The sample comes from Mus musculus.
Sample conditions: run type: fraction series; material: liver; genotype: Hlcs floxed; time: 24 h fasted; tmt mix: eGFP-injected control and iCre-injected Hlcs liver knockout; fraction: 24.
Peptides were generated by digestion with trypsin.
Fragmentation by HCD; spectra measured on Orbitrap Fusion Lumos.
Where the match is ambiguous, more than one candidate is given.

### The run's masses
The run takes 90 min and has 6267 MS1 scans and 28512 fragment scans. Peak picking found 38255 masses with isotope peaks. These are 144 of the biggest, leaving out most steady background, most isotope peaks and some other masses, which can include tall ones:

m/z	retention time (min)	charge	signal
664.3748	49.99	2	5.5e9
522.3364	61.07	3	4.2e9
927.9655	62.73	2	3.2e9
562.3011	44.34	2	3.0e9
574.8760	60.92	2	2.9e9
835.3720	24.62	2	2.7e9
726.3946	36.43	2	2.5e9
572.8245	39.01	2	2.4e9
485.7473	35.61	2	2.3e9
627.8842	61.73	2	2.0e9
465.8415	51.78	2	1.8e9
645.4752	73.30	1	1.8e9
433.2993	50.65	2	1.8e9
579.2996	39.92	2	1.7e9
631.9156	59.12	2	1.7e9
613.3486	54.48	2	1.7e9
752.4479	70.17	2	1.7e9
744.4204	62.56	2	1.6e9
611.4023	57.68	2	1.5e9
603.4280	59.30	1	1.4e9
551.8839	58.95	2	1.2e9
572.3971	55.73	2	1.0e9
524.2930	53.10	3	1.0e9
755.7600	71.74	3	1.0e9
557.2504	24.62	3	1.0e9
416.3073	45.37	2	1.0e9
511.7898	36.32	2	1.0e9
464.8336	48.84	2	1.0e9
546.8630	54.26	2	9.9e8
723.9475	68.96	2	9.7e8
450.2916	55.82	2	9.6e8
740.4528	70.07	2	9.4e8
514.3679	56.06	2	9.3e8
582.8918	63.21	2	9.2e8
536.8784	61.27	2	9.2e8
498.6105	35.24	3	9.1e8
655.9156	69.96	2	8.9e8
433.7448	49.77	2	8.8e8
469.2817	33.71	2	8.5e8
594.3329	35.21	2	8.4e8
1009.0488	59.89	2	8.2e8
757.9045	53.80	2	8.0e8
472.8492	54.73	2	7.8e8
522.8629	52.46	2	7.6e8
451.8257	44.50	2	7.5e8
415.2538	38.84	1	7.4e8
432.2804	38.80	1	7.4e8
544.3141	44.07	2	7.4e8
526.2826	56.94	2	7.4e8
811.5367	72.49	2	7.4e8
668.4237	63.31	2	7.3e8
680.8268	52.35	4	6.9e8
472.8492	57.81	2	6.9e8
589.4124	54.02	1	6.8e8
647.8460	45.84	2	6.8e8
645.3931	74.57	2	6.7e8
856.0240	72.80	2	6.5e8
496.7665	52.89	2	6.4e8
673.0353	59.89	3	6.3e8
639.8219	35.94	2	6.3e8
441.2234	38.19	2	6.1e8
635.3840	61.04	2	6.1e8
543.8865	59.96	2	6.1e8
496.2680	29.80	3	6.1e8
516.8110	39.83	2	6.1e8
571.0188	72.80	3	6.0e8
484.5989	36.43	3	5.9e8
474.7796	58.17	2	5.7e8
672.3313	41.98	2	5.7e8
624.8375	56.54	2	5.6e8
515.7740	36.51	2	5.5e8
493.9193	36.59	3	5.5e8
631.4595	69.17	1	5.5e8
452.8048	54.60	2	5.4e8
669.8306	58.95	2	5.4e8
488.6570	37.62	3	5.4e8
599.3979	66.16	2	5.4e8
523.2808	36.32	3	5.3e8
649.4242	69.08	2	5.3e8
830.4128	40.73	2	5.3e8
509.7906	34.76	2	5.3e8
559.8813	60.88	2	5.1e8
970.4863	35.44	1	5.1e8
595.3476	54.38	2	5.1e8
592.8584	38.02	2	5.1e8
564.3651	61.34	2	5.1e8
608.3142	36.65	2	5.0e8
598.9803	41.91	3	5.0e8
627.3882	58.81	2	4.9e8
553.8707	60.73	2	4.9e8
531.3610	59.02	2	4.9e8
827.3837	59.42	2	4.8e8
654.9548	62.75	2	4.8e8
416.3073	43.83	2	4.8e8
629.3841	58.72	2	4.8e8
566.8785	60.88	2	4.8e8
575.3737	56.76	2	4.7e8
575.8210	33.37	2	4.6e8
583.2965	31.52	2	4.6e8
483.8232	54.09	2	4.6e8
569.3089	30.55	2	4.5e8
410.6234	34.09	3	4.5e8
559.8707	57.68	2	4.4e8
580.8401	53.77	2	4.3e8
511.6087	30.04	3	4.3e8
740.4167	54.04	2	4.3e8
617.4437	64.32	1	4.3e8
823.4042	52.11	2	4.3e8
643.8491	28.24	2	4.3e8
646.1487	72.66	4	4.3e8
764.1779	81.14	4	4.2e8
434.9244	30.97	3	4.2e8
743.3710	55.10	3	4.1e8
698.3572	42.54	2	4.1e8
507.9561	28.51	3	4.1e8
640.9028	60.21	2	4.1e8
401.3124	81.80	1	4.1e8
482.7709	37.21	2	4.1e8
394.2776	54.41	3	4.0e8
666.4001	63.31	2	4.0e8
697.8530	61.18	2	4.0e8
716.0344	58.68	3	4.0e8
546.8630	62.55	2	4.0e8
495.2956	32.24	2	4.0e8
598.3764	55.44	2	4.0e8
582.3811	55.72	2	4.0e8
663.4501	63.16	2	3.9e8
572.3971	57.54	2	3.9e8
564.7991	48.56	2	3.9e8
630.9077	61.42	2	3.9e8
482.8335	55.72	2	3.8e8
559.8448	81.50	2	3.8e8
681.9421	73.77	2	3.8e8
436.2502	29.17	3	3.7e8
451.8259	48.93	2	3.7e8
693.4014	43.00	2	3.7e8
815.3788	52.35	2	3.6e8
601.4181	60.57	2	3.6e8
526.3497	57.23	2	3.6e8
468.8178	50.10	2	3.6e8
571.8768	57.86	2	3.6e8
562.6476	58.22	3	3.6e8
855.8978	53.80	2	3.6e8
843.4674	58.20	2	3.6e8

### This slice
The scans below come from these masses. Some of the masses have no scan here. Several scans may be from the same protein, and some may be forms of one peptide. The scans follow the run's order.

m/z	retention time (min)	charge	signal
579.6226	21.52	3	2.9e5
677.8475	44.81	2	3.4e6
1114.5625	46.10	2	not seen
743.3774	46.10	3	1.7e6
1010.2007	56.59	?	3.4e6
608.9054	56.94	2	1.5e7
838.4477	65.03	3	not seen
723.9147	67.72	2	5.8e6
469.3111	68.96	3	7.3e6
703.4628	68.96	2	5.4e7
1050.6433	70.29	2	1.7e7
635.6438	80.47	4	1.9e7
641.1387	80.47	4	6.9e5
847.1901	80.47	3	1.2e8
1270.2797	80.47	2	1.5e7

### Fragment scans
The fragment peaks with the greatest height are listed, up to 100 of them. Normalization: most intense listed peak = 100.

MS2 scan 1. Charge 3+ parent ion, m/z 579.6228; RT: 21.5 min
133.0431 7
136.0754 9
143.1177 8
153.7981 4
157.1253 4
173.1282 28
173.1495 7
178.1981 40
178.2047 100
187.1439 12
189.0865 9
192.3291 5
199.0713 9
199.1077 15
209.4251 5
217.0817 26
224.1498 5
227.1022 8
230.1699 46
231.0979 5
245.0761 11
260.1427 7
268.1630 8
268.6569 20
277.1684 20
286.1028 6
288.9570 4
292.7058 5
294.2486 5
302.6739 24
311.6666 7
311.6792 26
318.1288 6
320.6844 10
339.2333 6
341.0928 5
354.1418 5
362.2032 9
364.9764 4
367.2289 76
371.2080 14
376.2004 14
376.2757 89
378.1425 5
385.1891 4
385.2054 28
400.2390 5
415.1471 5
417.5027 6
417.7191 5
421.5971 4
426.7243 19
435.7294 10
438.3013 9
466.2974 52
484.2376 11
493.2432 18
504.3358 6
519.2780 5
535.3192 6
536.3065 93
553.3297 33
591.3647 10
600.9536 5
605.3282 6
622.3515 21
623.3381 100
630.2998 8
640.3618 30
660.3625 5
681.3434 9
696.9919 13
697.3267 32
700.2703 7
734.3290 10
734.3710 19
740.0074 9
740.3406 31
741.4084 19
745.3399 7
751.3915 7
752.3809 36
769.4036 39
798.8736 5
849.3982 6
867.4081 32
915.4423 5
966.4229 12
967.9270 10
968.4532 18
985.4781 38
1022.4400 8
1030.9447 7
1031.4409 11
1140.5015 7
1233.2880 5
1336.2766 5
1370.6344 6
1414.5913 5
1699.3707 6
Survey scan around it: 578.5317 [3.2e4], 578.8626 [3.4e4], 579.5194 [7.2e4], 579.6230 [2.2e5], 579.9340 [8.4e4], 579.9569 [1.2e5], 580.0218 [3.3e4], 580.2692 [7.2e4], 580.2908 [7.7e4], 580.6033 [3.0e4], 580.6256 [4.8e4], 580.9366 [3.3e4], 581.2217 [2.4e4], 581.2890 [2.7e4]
Candidates:
- [+229.1629]-HVSSETDESC[+57.0215]K[+229.1629] (0.99)
From: Regulation of nuclear pre-mRNA domain-containing protein 1A (Rprd1a, Q8VDS4)
Fragment ions: [(376.2757, "y1"), (536.3065, "y2"), (268.6569, "y2^2"), (623.3381, "y3"), (752.3809, "y4"), (867.4081, "y5"), (968.4532, "y6"), (1370.6344, "y10"), (367.2289, "b1"), (466.2974, "b2"), (553.3297, "b3"), (277.1684, "b3^2"), (640.3618, "b4"), (320.6844, "b4^2"), (769.4036, "b5"), (385.2054, "b5^2"), (435.7294, "b6^2"), (985.4781, "b7"), (493.2432, "b7^2"), (519.2780, "y2-NH3"), (260.1427, "y2-NH3^2"), (605.3282, "y3-H2O"), (734.3710, "y4-H2O"), (849.3982, "y5-H2O"), (535.3192, "b3-H2O"), (268.1630, "b3-H2O^2"), (622.3515, "b4-H2O"), (311.6792, "b4-H2O^2"), (751.3915, "b5-H2O"), (376.2004, "b5-H2O^2"), (426.7243, "b6-H2O^2"), (484.2376, "b7-H2O^2"), (339.2333, "a1"), (438.3013, "a2"), (741.4084, "a5"), (189.0865, "int(SE-CO)"), (199.0713, "int(SE-H2O)"), (217.0817, "int(SE)"), (231.0979, "int(ET)"), (245.0761, "int(DE)"), (318.1288, "int(SET)"), (133.0431, "immonium C(cam)"), (230.1699, "cleaved tag")]

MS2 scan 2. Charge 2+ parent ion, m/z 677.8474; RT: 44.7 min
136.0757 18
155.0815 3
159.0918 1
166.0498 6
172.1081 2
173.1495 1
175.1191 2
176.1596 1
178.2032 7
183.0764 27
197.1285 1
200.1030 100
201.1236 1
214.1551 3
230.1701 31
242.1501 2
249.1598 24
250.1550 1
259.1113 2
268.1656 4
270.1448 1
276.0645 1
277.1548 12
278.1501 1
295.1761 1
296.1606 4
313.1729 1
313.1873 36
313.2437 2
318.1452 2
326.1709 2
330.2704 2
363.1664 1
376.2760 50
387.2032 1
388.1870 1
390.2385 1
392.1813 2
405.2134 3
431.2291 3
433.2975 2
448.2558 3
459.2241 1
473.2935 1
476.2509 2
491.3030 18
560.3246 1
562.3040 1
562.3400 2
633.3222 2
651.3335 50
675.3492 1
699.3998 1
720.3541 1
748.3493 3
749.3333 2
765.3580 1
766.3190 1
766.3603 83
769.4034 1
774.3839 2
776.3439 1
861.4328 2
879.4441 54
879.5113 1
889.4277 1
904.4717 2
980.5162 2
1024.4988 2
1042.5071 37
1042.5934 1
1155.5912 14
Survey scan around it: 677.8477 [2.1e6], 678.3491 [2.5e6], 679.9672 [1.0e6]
Candidates:
- AQLYIDC[+57.0215]DK[+229.1629] (0.99)
From: Thrombospondin-1 (Thbs1, P35441)
Fragment ions: [(376.2760, "y1"), (491.3030, "y2"), (651.3335, "y3"), (766.3603, "y4"), (879.4441, "y5"), (1042.5071, "y6"), (1155.5912, "y7"), (200.1030, "b2"), (313.1873, "b3"), (476.2509, "b4"), (473.2935, "y2-H2O"), (633.3222, "y3-H2O"), (748.3493, "y4-H2O"), (749.3333, "y4-NH3"), (861.4328, "y5-H2O"), (1024.4988, "y6-H2O"), (183.0764, "b2-NH3"), (295.1761, "b3-H2O"), (296.1606, "b3-NH3"), (459.2241, "b4-NH3"), (172.1081, "a2"), (448.2558, "a4"), (214.1551, "int(QL-CO)"), (242.1501, "int(QL)"), (249.1598, "int(LY-CO)"), (276.0645, "int(DC[+57.0215])"), (277.1548, "int(LY)"), (390.2385, "int(LYI)"), (392.1813, "int(YID)"), (405.2134, "int(QLY)"), (136.0757, "immonium Y"), (230.1701, "cleaved tag")]

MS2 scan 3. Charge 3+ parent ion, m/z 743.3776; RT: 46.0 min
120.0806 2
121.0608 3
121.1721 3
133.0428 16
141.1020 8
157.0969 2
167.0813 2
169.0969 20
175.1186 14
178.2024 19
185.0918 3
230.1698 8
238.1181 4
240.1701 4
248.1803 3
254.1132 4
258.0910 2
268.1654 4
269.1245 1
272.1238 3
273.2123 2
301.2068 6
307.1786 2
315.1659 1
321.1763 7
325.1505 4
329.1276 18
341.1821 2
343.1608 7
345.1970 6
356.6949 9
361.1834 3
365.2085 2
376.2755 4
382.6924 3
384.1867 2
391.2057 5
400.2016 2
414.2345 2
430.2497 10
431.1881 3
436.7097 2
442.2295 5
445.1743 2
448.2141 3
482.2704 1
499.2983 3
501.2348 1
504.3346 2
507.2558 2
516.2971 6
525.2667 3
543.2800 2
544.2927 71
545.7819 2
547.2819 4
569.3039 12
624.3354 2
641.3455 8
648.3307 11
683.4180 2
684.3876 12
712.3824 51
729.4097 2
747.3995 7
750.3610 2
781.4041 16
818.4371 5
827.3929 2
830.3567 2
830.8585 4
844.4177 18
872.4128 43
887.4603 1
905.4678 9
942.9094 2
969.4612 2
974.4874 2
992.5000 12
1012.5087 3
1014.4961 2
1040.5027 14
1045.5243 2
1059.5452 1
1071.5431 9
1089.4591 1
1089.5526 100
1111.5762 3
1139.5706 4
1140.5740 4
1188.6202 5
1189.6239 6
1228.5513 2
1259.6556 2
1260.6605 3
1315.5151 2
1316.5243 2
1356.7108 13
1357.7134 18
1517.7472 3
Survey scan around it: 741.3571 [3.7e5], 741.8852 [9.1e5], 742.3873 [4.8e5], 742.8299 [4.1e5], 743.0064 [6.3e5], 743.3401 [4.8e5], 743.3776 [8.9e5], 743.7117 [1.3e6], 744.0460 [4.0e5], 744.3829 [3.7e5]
Candidates:
- [+229.1629]-AENPAC[+57.0215]PAVPSSAVTVSGER (0.99)
From: Multiple PDZ domain protein (Mpdz, Q8VBX6)
Fragment ions: [(175.1186, "y1"), (361.1834, "y3"), (448.2141, "y4"), (547.2819, "y5"), (648.3307, "y6"), (747.3995, "y7"), (818.4371, "y8"), (905.4678, "y9"), (992.5000, "y10"), (1089.5526, "y11"), (1188.6202, "y12"), (1259.6556, "y13"), (1356.7108, "y14"), (301.2068, "b1"), (430.2497, "b2"), (544.2927, "b3"), (641.3455, "b4"), (712.3824, "b5"), (872.4128, "b6"), (969.4612, "b7"), (1040.5027, "b8"), (1139.5706, "b9"), (431.1881, "y4-NH3"), (887.4603, "y9-H2O"), (974.4874, "y10-H2O"), (1071.5431, "y11-H2O"), (750.3610, "y15-NH3^2"), (273.2123, "a1"), (516.2971, "a3"), (684.3876, "a5"), (844.4177, "a6"), (1012.5087, "a8"), (1111.5762, "a9"), (141.1020, "int(PA-CO)"), (157.0969, "int(PS-CO)"), (167.0813, "int(PS-H2O)"), (169.0969, "int(PA)"), (185.0918, "int(PS)"), (254.1132, "int(PSS-H2O)"), (258.0910, "int(C[+57.0215]P)"), (268.1654, "int(PAV)"), (272.1238, "int(PSS)"), (329.1276, "int(PAC[+57.0215])"), (343.1608, "int(PSSA)"), (442.2295, "int(PSSAV)"), (543.2800, "int(PSSAVT)"), (133.0428, "immonium C(cam)"), (230.1698, "cleaved tag"), (1140.5740, "b9 13C"), (1189.6239, "y12 13C"), (1260.6605, "y13 13C"), (1357.7134, "y14 13C")]

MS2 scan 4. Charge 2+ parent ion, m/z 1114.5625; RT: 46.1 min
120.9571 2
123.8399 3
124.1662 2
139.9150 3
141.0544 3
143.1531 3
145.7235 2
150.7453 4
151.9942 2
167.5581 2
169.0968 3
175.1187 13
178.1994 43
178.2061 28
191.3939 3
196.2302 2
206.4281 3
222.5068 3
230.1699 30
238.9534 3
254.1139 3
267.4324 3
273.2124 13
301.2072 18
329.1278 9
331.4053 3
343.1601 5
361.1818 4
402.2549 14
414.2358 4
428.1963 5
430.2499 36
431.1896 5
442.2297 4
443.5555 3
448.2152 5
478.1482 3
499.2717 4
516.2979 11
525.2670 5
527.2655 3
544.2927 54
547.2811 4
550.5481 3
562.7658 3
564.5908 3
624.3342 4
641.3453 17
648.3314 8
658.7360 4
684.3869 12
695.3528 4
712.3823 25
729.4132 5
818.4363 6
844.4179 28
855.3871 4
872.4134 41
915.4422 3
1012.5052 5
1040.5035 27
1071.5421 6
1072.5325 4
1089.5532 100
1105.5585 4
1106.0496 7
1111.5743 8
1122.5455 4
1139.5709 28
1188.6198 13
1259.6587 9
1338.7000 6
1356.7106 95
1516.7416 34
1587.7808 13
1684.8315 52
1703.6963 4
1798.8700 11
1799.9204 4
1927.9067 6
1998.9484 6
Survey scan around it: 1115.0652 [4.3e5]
Same neutral mass as scan 3, at another charge and at about the same time. Recurring here: that scan's y4, y5, y6, y8, y11, y12, y13 and y14.
Candidates:
- [+229.1629]-AENPAC[+57.0215]PAVPSSAVTVSGER (0.99)
From: Multiple PDZ domain protein (Mpdz, Q8VBX6)
Fragment ions: [(175.1187, "y1"), (361.1818, "y3"), (448.2152, "y4"), (547.2811, "y5"), (648.3314, "y6"), (818.4363, "y8"), (1089.5532, "y11"), (1188.6198, "y12"), (1259.6587, "y13"), (1356.7106, "y14"), (1516.7416, "y15"), (1587.7808, "y16"), (1684.8315, "y17"), (1798.8700, "y18"), (1927.9067, "y19"), (301.2072, "b1"), (430.2499, "b2"), (544.2927, "b3"), (641.3453, "b4"), (712.3823, "b5"), (872.4134, "b6"), (1040.5035, "b8"), (1139.5709, "b9"), (431.1896, "y4-NH3"), (1071.5421, "y11-H2O"), (1072.5325, "y11-NH3"), (1338.7000, "y14-H2O"), (527.2655, "b3-NH3"), (695.3528, "b5-NH3"), (855.3871, "b6-NH3"), (1122.5455, "b9-NH3"), (273.2124, "a1"), (402.2549, "a2"), (516.2979, "a3"), (684.3869, "a5"), (844.4179, "a6"), (1012.5052, "a8"), (1111.5743, "a9"), (1105.5585, "prec-H2O^2"), (1106.0496, "prec-NH3^2"), (169.0968, "int(PA)"), (329.1278, "int(PAC[+57.0215])"), (343.1601, "int(PSSA)"), (428.1963, "int(C[+57.0215]PAV)"), (442.2297, "int(PSSAV)"), (230.1699, "cleaved tag")]

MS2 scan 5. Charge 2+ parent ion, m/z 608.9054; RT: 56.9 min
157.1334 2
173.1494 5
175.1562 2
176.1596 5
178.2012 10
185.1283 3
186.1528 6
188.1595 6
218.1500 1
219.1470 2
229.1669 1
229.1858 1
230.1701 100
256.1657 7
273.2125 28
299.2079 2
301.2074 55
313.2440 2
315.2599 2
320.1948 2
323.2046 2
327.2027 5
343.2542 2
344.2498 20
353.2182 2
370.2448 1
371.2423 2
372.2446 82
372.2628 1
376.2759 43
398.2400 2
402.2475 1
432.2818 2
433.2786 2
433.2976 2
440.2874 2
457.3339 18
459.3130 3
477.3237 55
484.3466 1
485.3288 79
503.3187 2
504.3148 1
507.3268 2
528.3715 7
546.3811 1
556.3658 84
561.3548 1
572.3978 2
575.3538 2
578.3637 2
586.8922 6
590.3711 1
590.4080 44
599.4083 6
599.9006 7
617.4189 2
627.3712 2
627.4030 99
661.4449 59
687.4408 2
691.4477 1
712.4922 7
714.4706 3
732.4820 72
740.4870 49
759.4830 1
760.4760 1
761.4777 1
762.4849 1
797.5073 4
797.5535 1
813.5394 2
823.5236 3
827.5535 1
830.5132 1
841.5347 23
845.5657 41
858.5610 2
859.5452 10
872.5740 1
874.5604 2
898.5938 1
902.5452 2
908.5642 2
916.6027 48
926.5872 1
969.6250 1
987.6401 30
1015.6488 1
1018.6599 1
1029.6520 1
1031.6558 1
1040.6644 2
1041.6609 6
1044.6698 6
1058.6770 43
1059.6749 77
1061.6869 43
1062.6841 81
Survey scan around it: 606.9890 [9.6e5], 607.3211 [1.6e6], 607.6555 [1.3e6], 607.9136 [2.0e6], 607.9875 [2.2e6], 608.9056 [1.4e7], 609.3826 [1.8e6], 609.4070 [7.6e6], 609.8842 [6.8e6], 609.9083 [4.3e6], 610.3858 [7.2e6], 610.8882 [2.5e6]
Candidates:
- [+229.1629]-AALAALTK[+229.1629] (0.99)
From: SEC23-interacting protein (Sec23ip, Q6NZC7)
Fragment ions: [(376.2759, "y1"), (477.3237, "y2"), (590.4080, "y3"), (661.4449, "y4"), (732.4820, "y5"), (845.5657, "y6"), (916.6027, "y7"), (301.2074, "b1"), (372.2446, "b2"), (485.3288, "b3"), (556.3658, "b4"), (627.4030, "b5"), (740.4870, "b6"), (841.5347, "b7"), (459.3130, "y2-H2O"), (572.3978, "y3-H2O"), (714.4706, "y5-H2O"), (827.5535, "y6-H2O"), (898.5938, "y7-H2O"), (823.5236, "b7-H2O"), (273.2125, "a1"), (344.2498, "a2"), (457.3339, "a3"), (528.3715, "a4"), (599.4083, "a5"), (712.4922, "a6"), (813.5394, "a7"), (599.9006, "prec-H2O^2"), (157.1334, "int(AL-CO)"), (185.1283, "int(AL)"), (256.1657, "int(ALA)"), (327.2027, "int(ALAA)"), (230.1701, "cleaved tag")]

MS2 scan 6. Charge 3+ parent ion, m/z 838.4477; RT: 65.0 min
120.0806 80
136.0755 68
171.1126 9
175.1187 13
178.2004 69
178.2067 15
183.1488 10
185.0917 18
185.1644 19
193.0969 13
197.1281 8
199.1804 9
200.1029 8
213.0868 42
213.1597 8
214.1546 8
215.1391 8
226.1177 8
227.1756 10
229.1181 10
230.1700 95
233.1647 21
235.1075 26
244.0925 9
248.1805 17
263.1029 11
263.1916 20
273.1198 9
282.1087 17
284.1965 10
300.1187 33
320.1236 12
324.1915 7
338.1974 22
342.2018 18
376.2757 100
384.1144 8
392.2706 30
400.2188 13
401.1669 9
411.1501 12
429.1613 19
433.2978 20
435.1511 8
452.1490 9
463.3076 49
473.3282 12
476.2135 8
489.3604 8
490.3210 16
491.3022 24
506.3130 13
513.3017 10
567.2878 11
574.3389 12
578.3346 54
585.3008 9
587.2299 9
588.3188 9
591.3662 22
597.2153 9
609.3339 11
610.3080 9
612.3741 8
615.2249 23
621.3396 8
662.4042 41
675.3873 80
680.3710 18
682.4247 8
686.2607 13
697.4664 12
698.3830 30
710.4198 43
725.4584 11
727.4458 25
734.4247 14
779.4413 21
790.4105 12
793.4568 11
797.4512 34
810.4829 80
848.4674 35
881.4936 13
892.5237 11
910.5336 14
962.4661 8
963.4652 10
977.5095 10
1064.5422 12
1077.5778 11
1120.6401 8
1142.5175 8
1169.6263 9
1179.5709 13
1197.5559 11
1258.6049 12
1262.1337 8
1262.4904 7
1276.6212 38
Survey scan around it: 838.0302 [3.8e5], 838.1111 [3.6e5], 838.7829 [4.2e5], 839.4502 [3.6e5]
Candidates:
- LVGQGATAVLLDVPDSEGESQAK[+229.1629] (0.99)
From: 3-hydroxyacyl-CoA dehydrogenase type-2 (Hsd17b10, O08756)
Fragment ions: [(376.2757, "y1"), (662.4042, "y4"), (848.4674, "y6"), (977.5095, "y7"), (1064.5422, "y8"), (1179.5709, "y9"), (1276.6212, "y10"), (213.1597, "b2"), (698.3830, "b8"), (797.4512, "b9"), (910.5336, "b10"), (1258.6049, "y10-H2O"), (609.3339, "b7-H2O"), (680.3710, "b8-H2O"), (779.4413, "b9-H2O"), (892.5237, "b10-H2O"), (1120.6401, "b12-H2O"), (185.1644, "a2"), (282.1087, "int(PDS-H2O)"), (284.1965, "int(AVL)"), (300.1187, "int(PDS)"), (342.2018, "int(LLD)"), (429.1613, "int(PDSE)"), (615.2249, "int(PDSEGE)"), (230.1700, "cleaved tag")]

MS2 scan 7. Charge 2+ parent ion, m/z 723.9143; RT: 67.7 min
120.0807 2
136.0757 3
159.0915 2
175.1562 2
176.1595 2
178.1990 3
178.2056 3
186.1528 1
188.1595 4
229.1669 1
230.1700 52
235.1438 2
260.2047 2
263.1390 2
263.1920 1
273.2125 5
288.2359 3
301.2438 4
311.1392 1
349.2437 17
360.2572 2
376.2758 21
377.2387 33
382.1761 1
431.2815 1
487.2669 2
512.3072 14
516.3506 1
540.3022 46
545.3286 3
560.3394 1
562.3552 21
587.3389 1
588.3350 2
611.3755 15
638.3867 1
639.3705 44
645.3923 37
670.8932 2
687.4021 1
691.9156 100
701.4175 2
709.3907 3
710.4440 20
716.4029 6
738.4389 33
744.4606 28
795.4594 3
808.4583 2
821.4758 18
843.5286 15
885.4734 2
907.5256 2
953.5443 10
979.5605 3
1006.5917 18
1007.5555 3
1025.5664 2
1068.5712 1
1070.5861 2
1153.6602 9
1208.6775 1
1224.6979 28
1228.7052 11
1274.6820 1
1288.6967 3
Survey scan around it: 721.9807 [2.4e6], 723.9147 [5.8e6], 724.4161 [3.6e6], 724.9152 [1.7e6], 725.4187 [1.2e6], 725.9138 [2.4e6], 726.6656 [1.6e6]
Candidates:
- [+229.1629]-FYVVM[+15.9949]WK[+229.1629] (0.99)
From: Thrombospondin-1 (Thbs1, P35441) (or a close relative)
Fragment ions: [(376.2758, "y1"), (562.3552, "y2"), (709.3907, "y3"), (808.4583, "y4"), (907.5256, "y5"), (1070.5861, "y6"), (377.2387, "b1"), (540.3022, "b2"), (639.3705, "b3"), (738.4389, "b4"), (885.4734, "b5"), (545.3286, "y2-NH3"), (645.3923, "y3-CH4SO"), (744.4606, "y4-CH4SO"), (843.5286, "y5-CH4SO"), (1006.5917, "y6-CH4SO"), (821.4758, "b5-CH4SO"), (1007.5555, "b6-CH4SO"), (349.2437, "a1"), (512.3072, "a2"), (611.3755, "a3"), (710.4440, "a4"), (691.9156, "prec-CH4SO^2"), (120.0807, "immonium F"), (136.0757, "immonium Y"), (159.0915, "immonium W"), (230.1700, "cleaved tag")]

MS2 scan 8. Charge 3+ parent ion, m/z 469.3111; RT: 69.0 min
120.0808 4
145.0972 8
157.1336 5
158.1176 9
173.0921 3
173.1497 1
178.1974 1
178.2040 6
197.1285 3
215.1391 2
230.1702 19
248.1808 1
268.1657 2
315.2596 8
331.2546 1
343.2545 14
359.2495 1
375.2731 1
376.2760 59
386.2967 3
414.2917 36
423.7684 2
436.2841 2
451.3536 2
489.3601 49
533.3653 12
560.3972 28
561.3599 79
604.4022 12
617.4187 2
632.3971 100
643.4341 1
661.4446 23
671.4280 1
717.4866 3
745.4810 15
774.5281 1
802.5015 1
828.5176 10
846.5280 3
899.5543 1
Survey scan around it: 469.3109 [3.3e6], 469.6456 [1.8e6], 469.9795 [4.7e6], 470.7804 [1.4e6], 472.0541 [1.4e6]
Candidates:
- [+229.1629]-IAFAITAIK[+229.1629] (0.99)
From: Small ribosomal subunit protein uS13 (Rps18, P62270)
Fragment ions: [(376.2760, "y1"), (489.3601, "y2"), (560.3972, "y3"), (661.4446, "y4"), (774.5281, "y5"), (343.2545, "b1"), (414.2917, "b2"), (561.3599, "b3"), (632.3971, "b4"), (745.4810, "b5"), (846.5280, "b6"), (359.2495, "y1-NH3"), (643.4341, "y4-H2O"), (828.5176, "b6-H2O"), (899.5543, "b7-H2O"), (315.2596, "a1"), (386.2967, "a2"), (533.3653, "a3"), (604.4022, "a4"), (717.4866, "a5"), (145.0972, "int(TA-CO)"), (173.0921, "int(TA)"), (197.1285, "int(IT-H2O)"), (215.1391, "int(IT)"), (120.0808, "immonium F"), (230.1702, "cleaved tag")]

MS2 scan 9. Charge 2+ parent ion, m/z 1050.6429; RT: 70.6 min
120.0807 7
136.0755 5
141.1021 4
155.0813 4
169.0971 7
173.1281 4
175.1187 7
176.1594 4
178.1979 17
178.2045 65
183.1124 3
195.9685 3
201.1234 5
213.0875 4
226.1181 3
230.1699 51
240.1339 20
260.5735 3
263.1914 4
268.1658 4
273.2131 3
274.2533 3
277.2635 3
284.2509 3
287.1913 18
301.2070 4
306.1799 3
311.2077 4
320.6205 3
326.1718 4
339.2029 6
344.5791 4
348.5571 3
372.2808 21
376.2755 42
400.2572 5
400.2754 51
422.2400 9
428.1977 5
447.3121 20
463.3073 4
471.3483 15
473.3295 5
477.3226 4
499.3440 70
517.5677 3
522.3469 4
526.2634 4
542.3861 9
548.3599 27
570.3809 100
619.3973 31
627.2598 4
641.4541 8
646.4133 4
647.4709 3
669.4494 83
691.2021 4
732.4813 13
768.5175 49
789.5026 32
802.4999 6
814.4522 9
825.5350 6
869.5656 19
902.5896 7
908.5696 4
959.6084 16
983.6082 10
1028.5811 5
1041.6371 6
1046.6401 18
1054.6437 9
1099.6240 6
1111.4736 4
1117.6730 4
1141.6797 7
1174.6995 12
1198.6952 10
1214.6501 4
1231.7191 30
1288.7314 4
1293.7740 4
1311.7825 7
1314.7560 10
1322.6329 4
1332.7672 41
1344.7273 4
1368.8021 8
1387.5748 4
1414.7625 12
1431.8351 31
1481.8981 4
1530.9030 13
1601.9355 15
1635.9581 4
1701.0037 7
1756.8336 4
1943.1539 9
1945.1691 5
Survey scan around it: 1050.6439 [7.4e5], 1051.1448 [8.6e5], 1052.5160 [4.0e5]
Candidates:
- [+229.1629]-GLVAVVTGGASGLGLATAK[+229.1629] (0.99)
From: a variant or close relative of 3-hydroxyacyl-CoA dehydrogenase type-2 (Hsd17b10, O08756)
Fragment ions: [(376.2755, "y1"), (447.3121, "y2"), (548.3599, "y3"), (619.3973, "y4"), (732.4813, "y5"), (789.5026, "y6"), (902.5896, "y7"), (959.6084, "y8"), (1046.6401, "y9"), (1117.6730, "y10"), (1174.6995, "y11"), (1231.7191, "y12"), (1332.7672, "y13"), (1431.8351, "y14"), (1530.9030, "y15"), (1601.9355, "y16"), (1701.0037, "y17"), (287.1913, "b1"), (400.2754, "b2"), (499.3440, "b3"), (570.3809, "b4"), (669.4494, "b5"), (768.5175, "b6"), (869.5656, "b7"), (983.6082, "b9"), (1054.6437, "b10"), (1141.6797, "b11"), (1198.6952, "b12"), (1311.7825, "b13"), (1368.8021, "b14"), (1481.8981, "b15"), (1314.7560, "y13-H2O"), (908.5696, "b8-H2O"), (1293.7740, "b13-H2O"), (1635.9581, "b17-H2O"), (372.2808, "a2"), (471.3483, "a3"), (542.3861, "a4"), (641.4541, "a5"), (1041.6371, "prec-H2O^2"), (173.1281, "int(VT-CO)"), (183.1124, "int(VT-H2O)"), (201.1234, "int(VT)"), (230.1699, "cleaved tag")]

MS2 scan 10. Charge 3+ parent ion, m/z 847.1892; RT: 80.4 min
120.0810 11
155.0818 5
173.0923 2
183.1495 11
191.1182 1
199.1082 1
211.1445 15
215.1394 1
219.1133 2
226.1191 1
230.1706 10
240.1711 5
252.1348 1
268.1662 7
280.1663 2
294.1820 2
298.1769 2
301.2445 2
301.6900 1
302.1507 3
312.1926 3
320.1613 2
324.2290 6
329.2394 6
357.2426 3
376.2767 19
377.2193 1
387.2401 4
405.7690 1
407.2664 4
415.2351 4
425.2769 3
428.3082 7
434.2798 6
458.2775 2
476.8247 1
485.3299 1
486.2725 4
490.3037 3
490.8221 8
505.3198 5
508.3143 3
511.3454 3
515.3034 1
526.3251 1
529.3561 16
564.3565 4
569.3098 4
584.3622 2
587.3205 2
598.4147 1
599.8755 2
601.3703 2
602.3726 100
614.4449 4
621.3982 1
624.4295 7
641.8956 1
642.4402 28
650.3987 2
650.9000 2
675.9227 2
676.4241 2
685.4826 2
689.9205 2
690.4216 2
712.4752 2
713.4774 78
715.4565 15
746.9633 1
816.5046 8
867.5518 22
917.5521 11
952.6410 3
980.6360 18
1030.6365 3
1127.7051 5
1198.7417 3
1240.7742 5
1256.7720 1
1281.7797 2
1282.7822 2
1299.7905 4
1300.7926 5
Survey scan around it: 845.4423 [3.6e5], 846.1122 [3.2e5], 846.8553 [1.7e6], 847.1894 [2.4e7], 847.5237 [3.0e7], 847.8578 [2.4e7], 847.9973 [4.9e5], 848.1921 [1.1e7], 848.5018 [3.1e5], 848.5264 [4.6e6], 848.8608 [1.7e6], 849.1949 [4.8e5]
Candidates:
- [+229.1629]-VVTIAPGLFATPLLTTLPEK[+229.1629] (0.99)
From: 3-hydroxyacyl-CoA dehydrogenase type-2 (Hsd17b10, O08756)
Fragment ions: [(376.2767, "y1"), (505.3198, "y2"), (602.3726, "y3"), (301.6900, "y3^2"), (715.4565, "y4"), (816.5046, "y5"), (917.5521, "y6"), (1030.6365, "y7"), (1240.7742, "y9"), (329.2394, "b1"), (428.3082, "b2"), (529.3561, "b3"), (642.4402, "b4"), (713.4774, "b5"), (867.5518, "b7"), (980.6360, "b8"), (1127.7051, "b9"), (1198.7417, "b10"), (1299.7905, "b11"), (584.3622, "y3-H2O"), (511.3454, "b3-H2O"), (624.4295, "b4-H2O"), (1281.7797, "b11-H2O"), (301.2445, "a1"), (614.4449, "a4"), (685.4826, "a5"), (952.6410, "a8"), (155.0818, "int(PG)"), (173.0923, "int(AT)"), (183.1495, "int(PL-CO)"), (191.1182, "int(FA-CO)"), (199.1082, "int(TP)"), (211.1445, "int(PL)"), (215.1394, "int(TI)"), (219.1133, "int(FA)"), (226.1191, "int(APG)"), (268.1662, "int(PGL)"), (294.1820, "int(TPL-H2O)"), (302.1507, "int(FAT-H2O)"), (312.1926, "int(TPL)"), (320.1613, "int(FAT)"), (324.2290, "int(PLL)"), (415.2351, "int(PGLF)"), (425.2769, "int(TPLL)"), (486.2725, "int(PGLFA)"), (526.3251, "int(PLLTT)"), (587.3205, "int(PGLFAT)"), (120.0810, "immonium F"), (230.1706, "cleaved tag"), (1282.7822, "b11-H2O 13C"), (1300.7926, "b11 13C")]

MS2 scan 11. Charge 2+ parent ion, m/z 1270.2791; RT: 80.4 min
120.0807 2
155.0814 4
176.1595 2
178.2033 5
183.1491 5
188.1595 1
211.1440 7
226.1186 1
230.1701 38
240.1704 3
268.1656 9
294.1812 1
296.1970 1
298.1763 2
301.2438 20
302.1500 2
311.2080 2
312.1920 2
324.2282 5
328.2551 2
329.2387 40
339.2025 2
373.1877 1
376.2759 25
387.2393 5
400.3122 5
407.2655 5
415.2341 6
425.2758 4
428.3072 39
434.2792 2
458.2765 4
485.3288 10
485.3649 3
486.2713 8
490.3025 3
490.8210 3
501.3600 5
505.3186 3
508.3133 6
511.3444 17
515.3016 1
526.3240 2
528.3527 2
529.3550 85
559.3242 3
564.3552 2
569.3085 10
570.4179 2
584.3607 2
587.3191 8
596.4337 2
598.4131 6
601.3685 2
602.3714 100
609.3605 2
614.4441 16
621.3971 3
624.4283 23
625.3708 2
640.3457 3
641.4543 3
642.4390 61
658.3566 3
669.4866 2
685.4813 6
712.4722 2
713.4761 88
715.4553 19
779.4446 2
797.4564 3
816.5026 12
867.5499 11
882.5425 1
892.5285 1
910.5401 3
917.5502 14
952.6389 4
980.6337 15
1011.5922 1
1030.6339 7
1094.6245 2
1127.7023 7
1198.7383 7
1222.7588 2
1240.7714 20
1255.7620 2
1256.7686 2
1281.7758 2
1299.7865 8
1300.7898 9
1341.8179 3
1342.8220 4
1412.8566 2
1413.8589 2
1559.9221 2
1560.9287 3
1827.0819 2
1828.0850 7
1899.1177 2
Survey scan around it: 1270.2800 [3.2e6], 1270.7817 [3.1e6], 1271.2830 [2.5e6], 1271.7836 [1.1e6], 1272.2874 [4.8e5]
The same neutral mass as scan 10, at another charge and at about the same time. Recurring here: scan 10's y1, y2, y3, y4, y5, y6, y7 and y9.
Candidates:
- [+229.1629]-VVTIAPGLFATPLLTTLPEK[+229.1629] (0.99)
From: 3-hydroxyacyl-CoA dehydrogenase type-2 (Hsd17b10, O08756)
Fragment ions: [(376.2759, "y1"), (505.3186, "y2"), (602.3714, "y3"), (715.4553, "y4"), (816.5026, "y5"), (917.5502, "y6"), (1030.6339, "y7"), (1240.7714, "y9"), (1341.8179, "y10"), (1412.8566, "y11"), (1559.9221, "y12"), (1827.0819, "y15"), (329.2387, "b1"), (428.3072, "b2"), (529.3550, "b3"), (642.4390, "b4"), (713.4761, "b5"), (867.5499, "b7"), (980.6337, "b8"), (1127.7023, "b9"), (1198.7383, "b10"), (1299.7865, "b11"), (584.3607, "y3-H2O"), (1222.7588, "y9-H2O"), (511.3444, "b3-H2O"), (624.4283, "b4-H2O"), (1281.7758, "b11-H2O"), (301.2438, "a1"), (400.3122, "a2"), (501.3600, "a3"), (614.4441, "a4"), (685.4813, "a5"), (952.6389, "a8"), (155.0814, "int(PG)"), (183.1491, "int(PL-CO)"), (211.1440, "int(PL)"), (226.1186, "int(APG)"), (268.1656, "int(PGL)"), (294.1812, "int(TPL-H2O)"), (312.1920, "int(TPL)"), (324.2282, "int(PLL)"), (339.2025, "int(IAPG)"), (415.2341, "int(PGLF)"), (425.2758, "int(TPLL)"), (486.2713, "int(PGLFA)"), (526.3240, "int(PLLTT)"), (587.3191, "int(PGLFAT)"), (120.0807, "immonium F"), (230.1701, "cleaved tag"), (1300.7898, "b11 13C"), (1342.8220, "y10 13C"), (1413.8589, "y11 13C"), (1560.9287, "y12 13C")]

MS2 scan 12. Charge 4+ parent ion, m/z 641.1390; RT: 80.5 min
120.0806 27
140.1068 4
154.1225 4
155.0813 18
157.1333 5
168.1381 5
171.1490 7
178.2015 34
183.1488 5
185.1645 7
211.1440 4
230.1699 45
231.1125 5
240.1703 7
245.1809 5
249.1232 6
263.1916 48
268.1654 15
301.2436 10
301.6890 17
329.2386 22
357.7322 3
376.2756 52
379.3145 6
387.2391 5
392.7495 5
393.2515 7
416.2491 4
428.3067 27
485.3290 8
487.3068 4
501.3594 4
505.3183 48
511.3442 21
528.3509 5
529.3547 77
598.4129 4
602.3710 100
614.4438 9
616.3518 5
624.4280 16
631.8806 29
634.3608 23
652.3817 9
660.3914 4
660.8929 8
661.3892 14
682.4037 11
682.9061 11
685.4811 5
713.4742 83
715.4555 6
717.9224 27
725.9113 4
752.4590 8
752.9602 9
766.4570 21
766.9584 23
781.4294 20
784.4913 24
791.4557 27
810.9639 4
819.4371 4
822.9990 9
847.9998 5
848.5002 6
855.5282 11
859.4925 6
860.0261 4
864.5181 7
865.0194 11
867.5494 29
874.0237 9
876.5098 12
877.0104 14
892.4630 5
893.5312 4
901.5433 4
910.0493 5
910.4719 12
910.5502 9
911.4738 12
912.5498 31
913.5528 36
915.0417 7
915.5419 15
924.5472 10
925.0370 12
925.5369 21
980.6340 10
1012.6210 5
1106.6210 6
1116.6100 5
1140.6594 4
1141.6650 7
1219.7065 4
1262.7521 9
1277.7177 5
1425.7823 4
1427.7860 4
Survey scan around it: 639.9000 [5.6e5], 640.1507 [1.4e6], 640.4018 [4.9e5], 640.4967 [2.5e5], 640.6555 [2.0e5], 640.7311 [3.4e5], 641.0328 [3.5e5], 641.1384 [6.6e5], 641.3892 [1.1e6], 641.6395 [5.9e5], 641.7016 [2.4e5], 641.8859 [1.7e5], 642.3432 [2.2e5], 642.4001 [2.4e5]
Candidates: unknown

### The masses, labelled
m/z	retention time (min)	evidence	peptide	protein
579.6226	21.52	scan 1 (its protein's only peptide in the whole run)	[+229.1629]-HVSSETDESC[+57.0215]K[+229.1629]	Rprd1a (rests on one peptide)
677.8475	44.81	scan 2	AQLYIDC[+57.0215]DK[+229.1629]	Thbs1
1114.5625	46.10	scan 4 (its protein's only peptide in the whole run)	[+229.1629]-AENPAC[+57.0215]PAVPSSAVTVSGER	Mpdz (rests on one peptide)
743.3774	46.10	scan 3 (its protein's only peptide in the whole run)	[+229.1629]-AENPAC[+57.0215]PAVPSSAVTVSGER	Mpdz (rests on one peptide)
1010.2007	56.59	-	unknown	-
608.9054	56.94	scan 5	[+229.1629]-AALAALTK[+229.1629]	Sec23ip
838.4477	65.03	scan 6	LVGQGATAVLLDVPDSEGESQAK[+229.1629]	Hsd17b10
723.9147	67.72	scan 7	[+229.1629]-FYVVM[+15.9949]WK[+229.1629]	Thbs1 (or a close relative)
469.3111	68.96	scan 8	[+229.1629]-IAFAITAIK[+229.1629]	Rps18
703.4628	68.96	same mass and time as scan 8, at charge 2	[+229.1629]-IAFAITAIK[+229.1629]	Rps18
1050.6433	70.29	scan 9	[+229.1629]-GLVAVVTGGASGLGLATAK[+229.1629]	a variant or close relative of Hsd17b10
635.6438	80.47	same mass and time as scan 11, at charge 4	[+229.1629]-VVTIAPGLFATPLLTTLPEK[+229.1629]	Hsd17b10
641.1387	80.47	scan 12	unknown	-
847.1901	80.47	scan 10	[+229.1629]-VVTIAPGLFATPLLTTLPEK[+229.1629]	Hsd17b10
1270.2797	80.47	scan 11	[+229.1629]-VVTIAPGLFATPLLTTLPEK[+229.1629]	Hsd17b10

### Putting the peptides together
- Scans 2 and 7: 2 peptides of Thrombospondin-1 (Thbs1, P35441). These scans cover residues 165-173 and 1035-1041 of its 1170 residues. 1 of the peptides could also come from a close relative.
- Scans 6, 9, 10 and 11: 3 peptides of 3-hydroxyacyl-CoA dehydrogenase type-2 (Hsd17b10, O08756) or of its close relatives.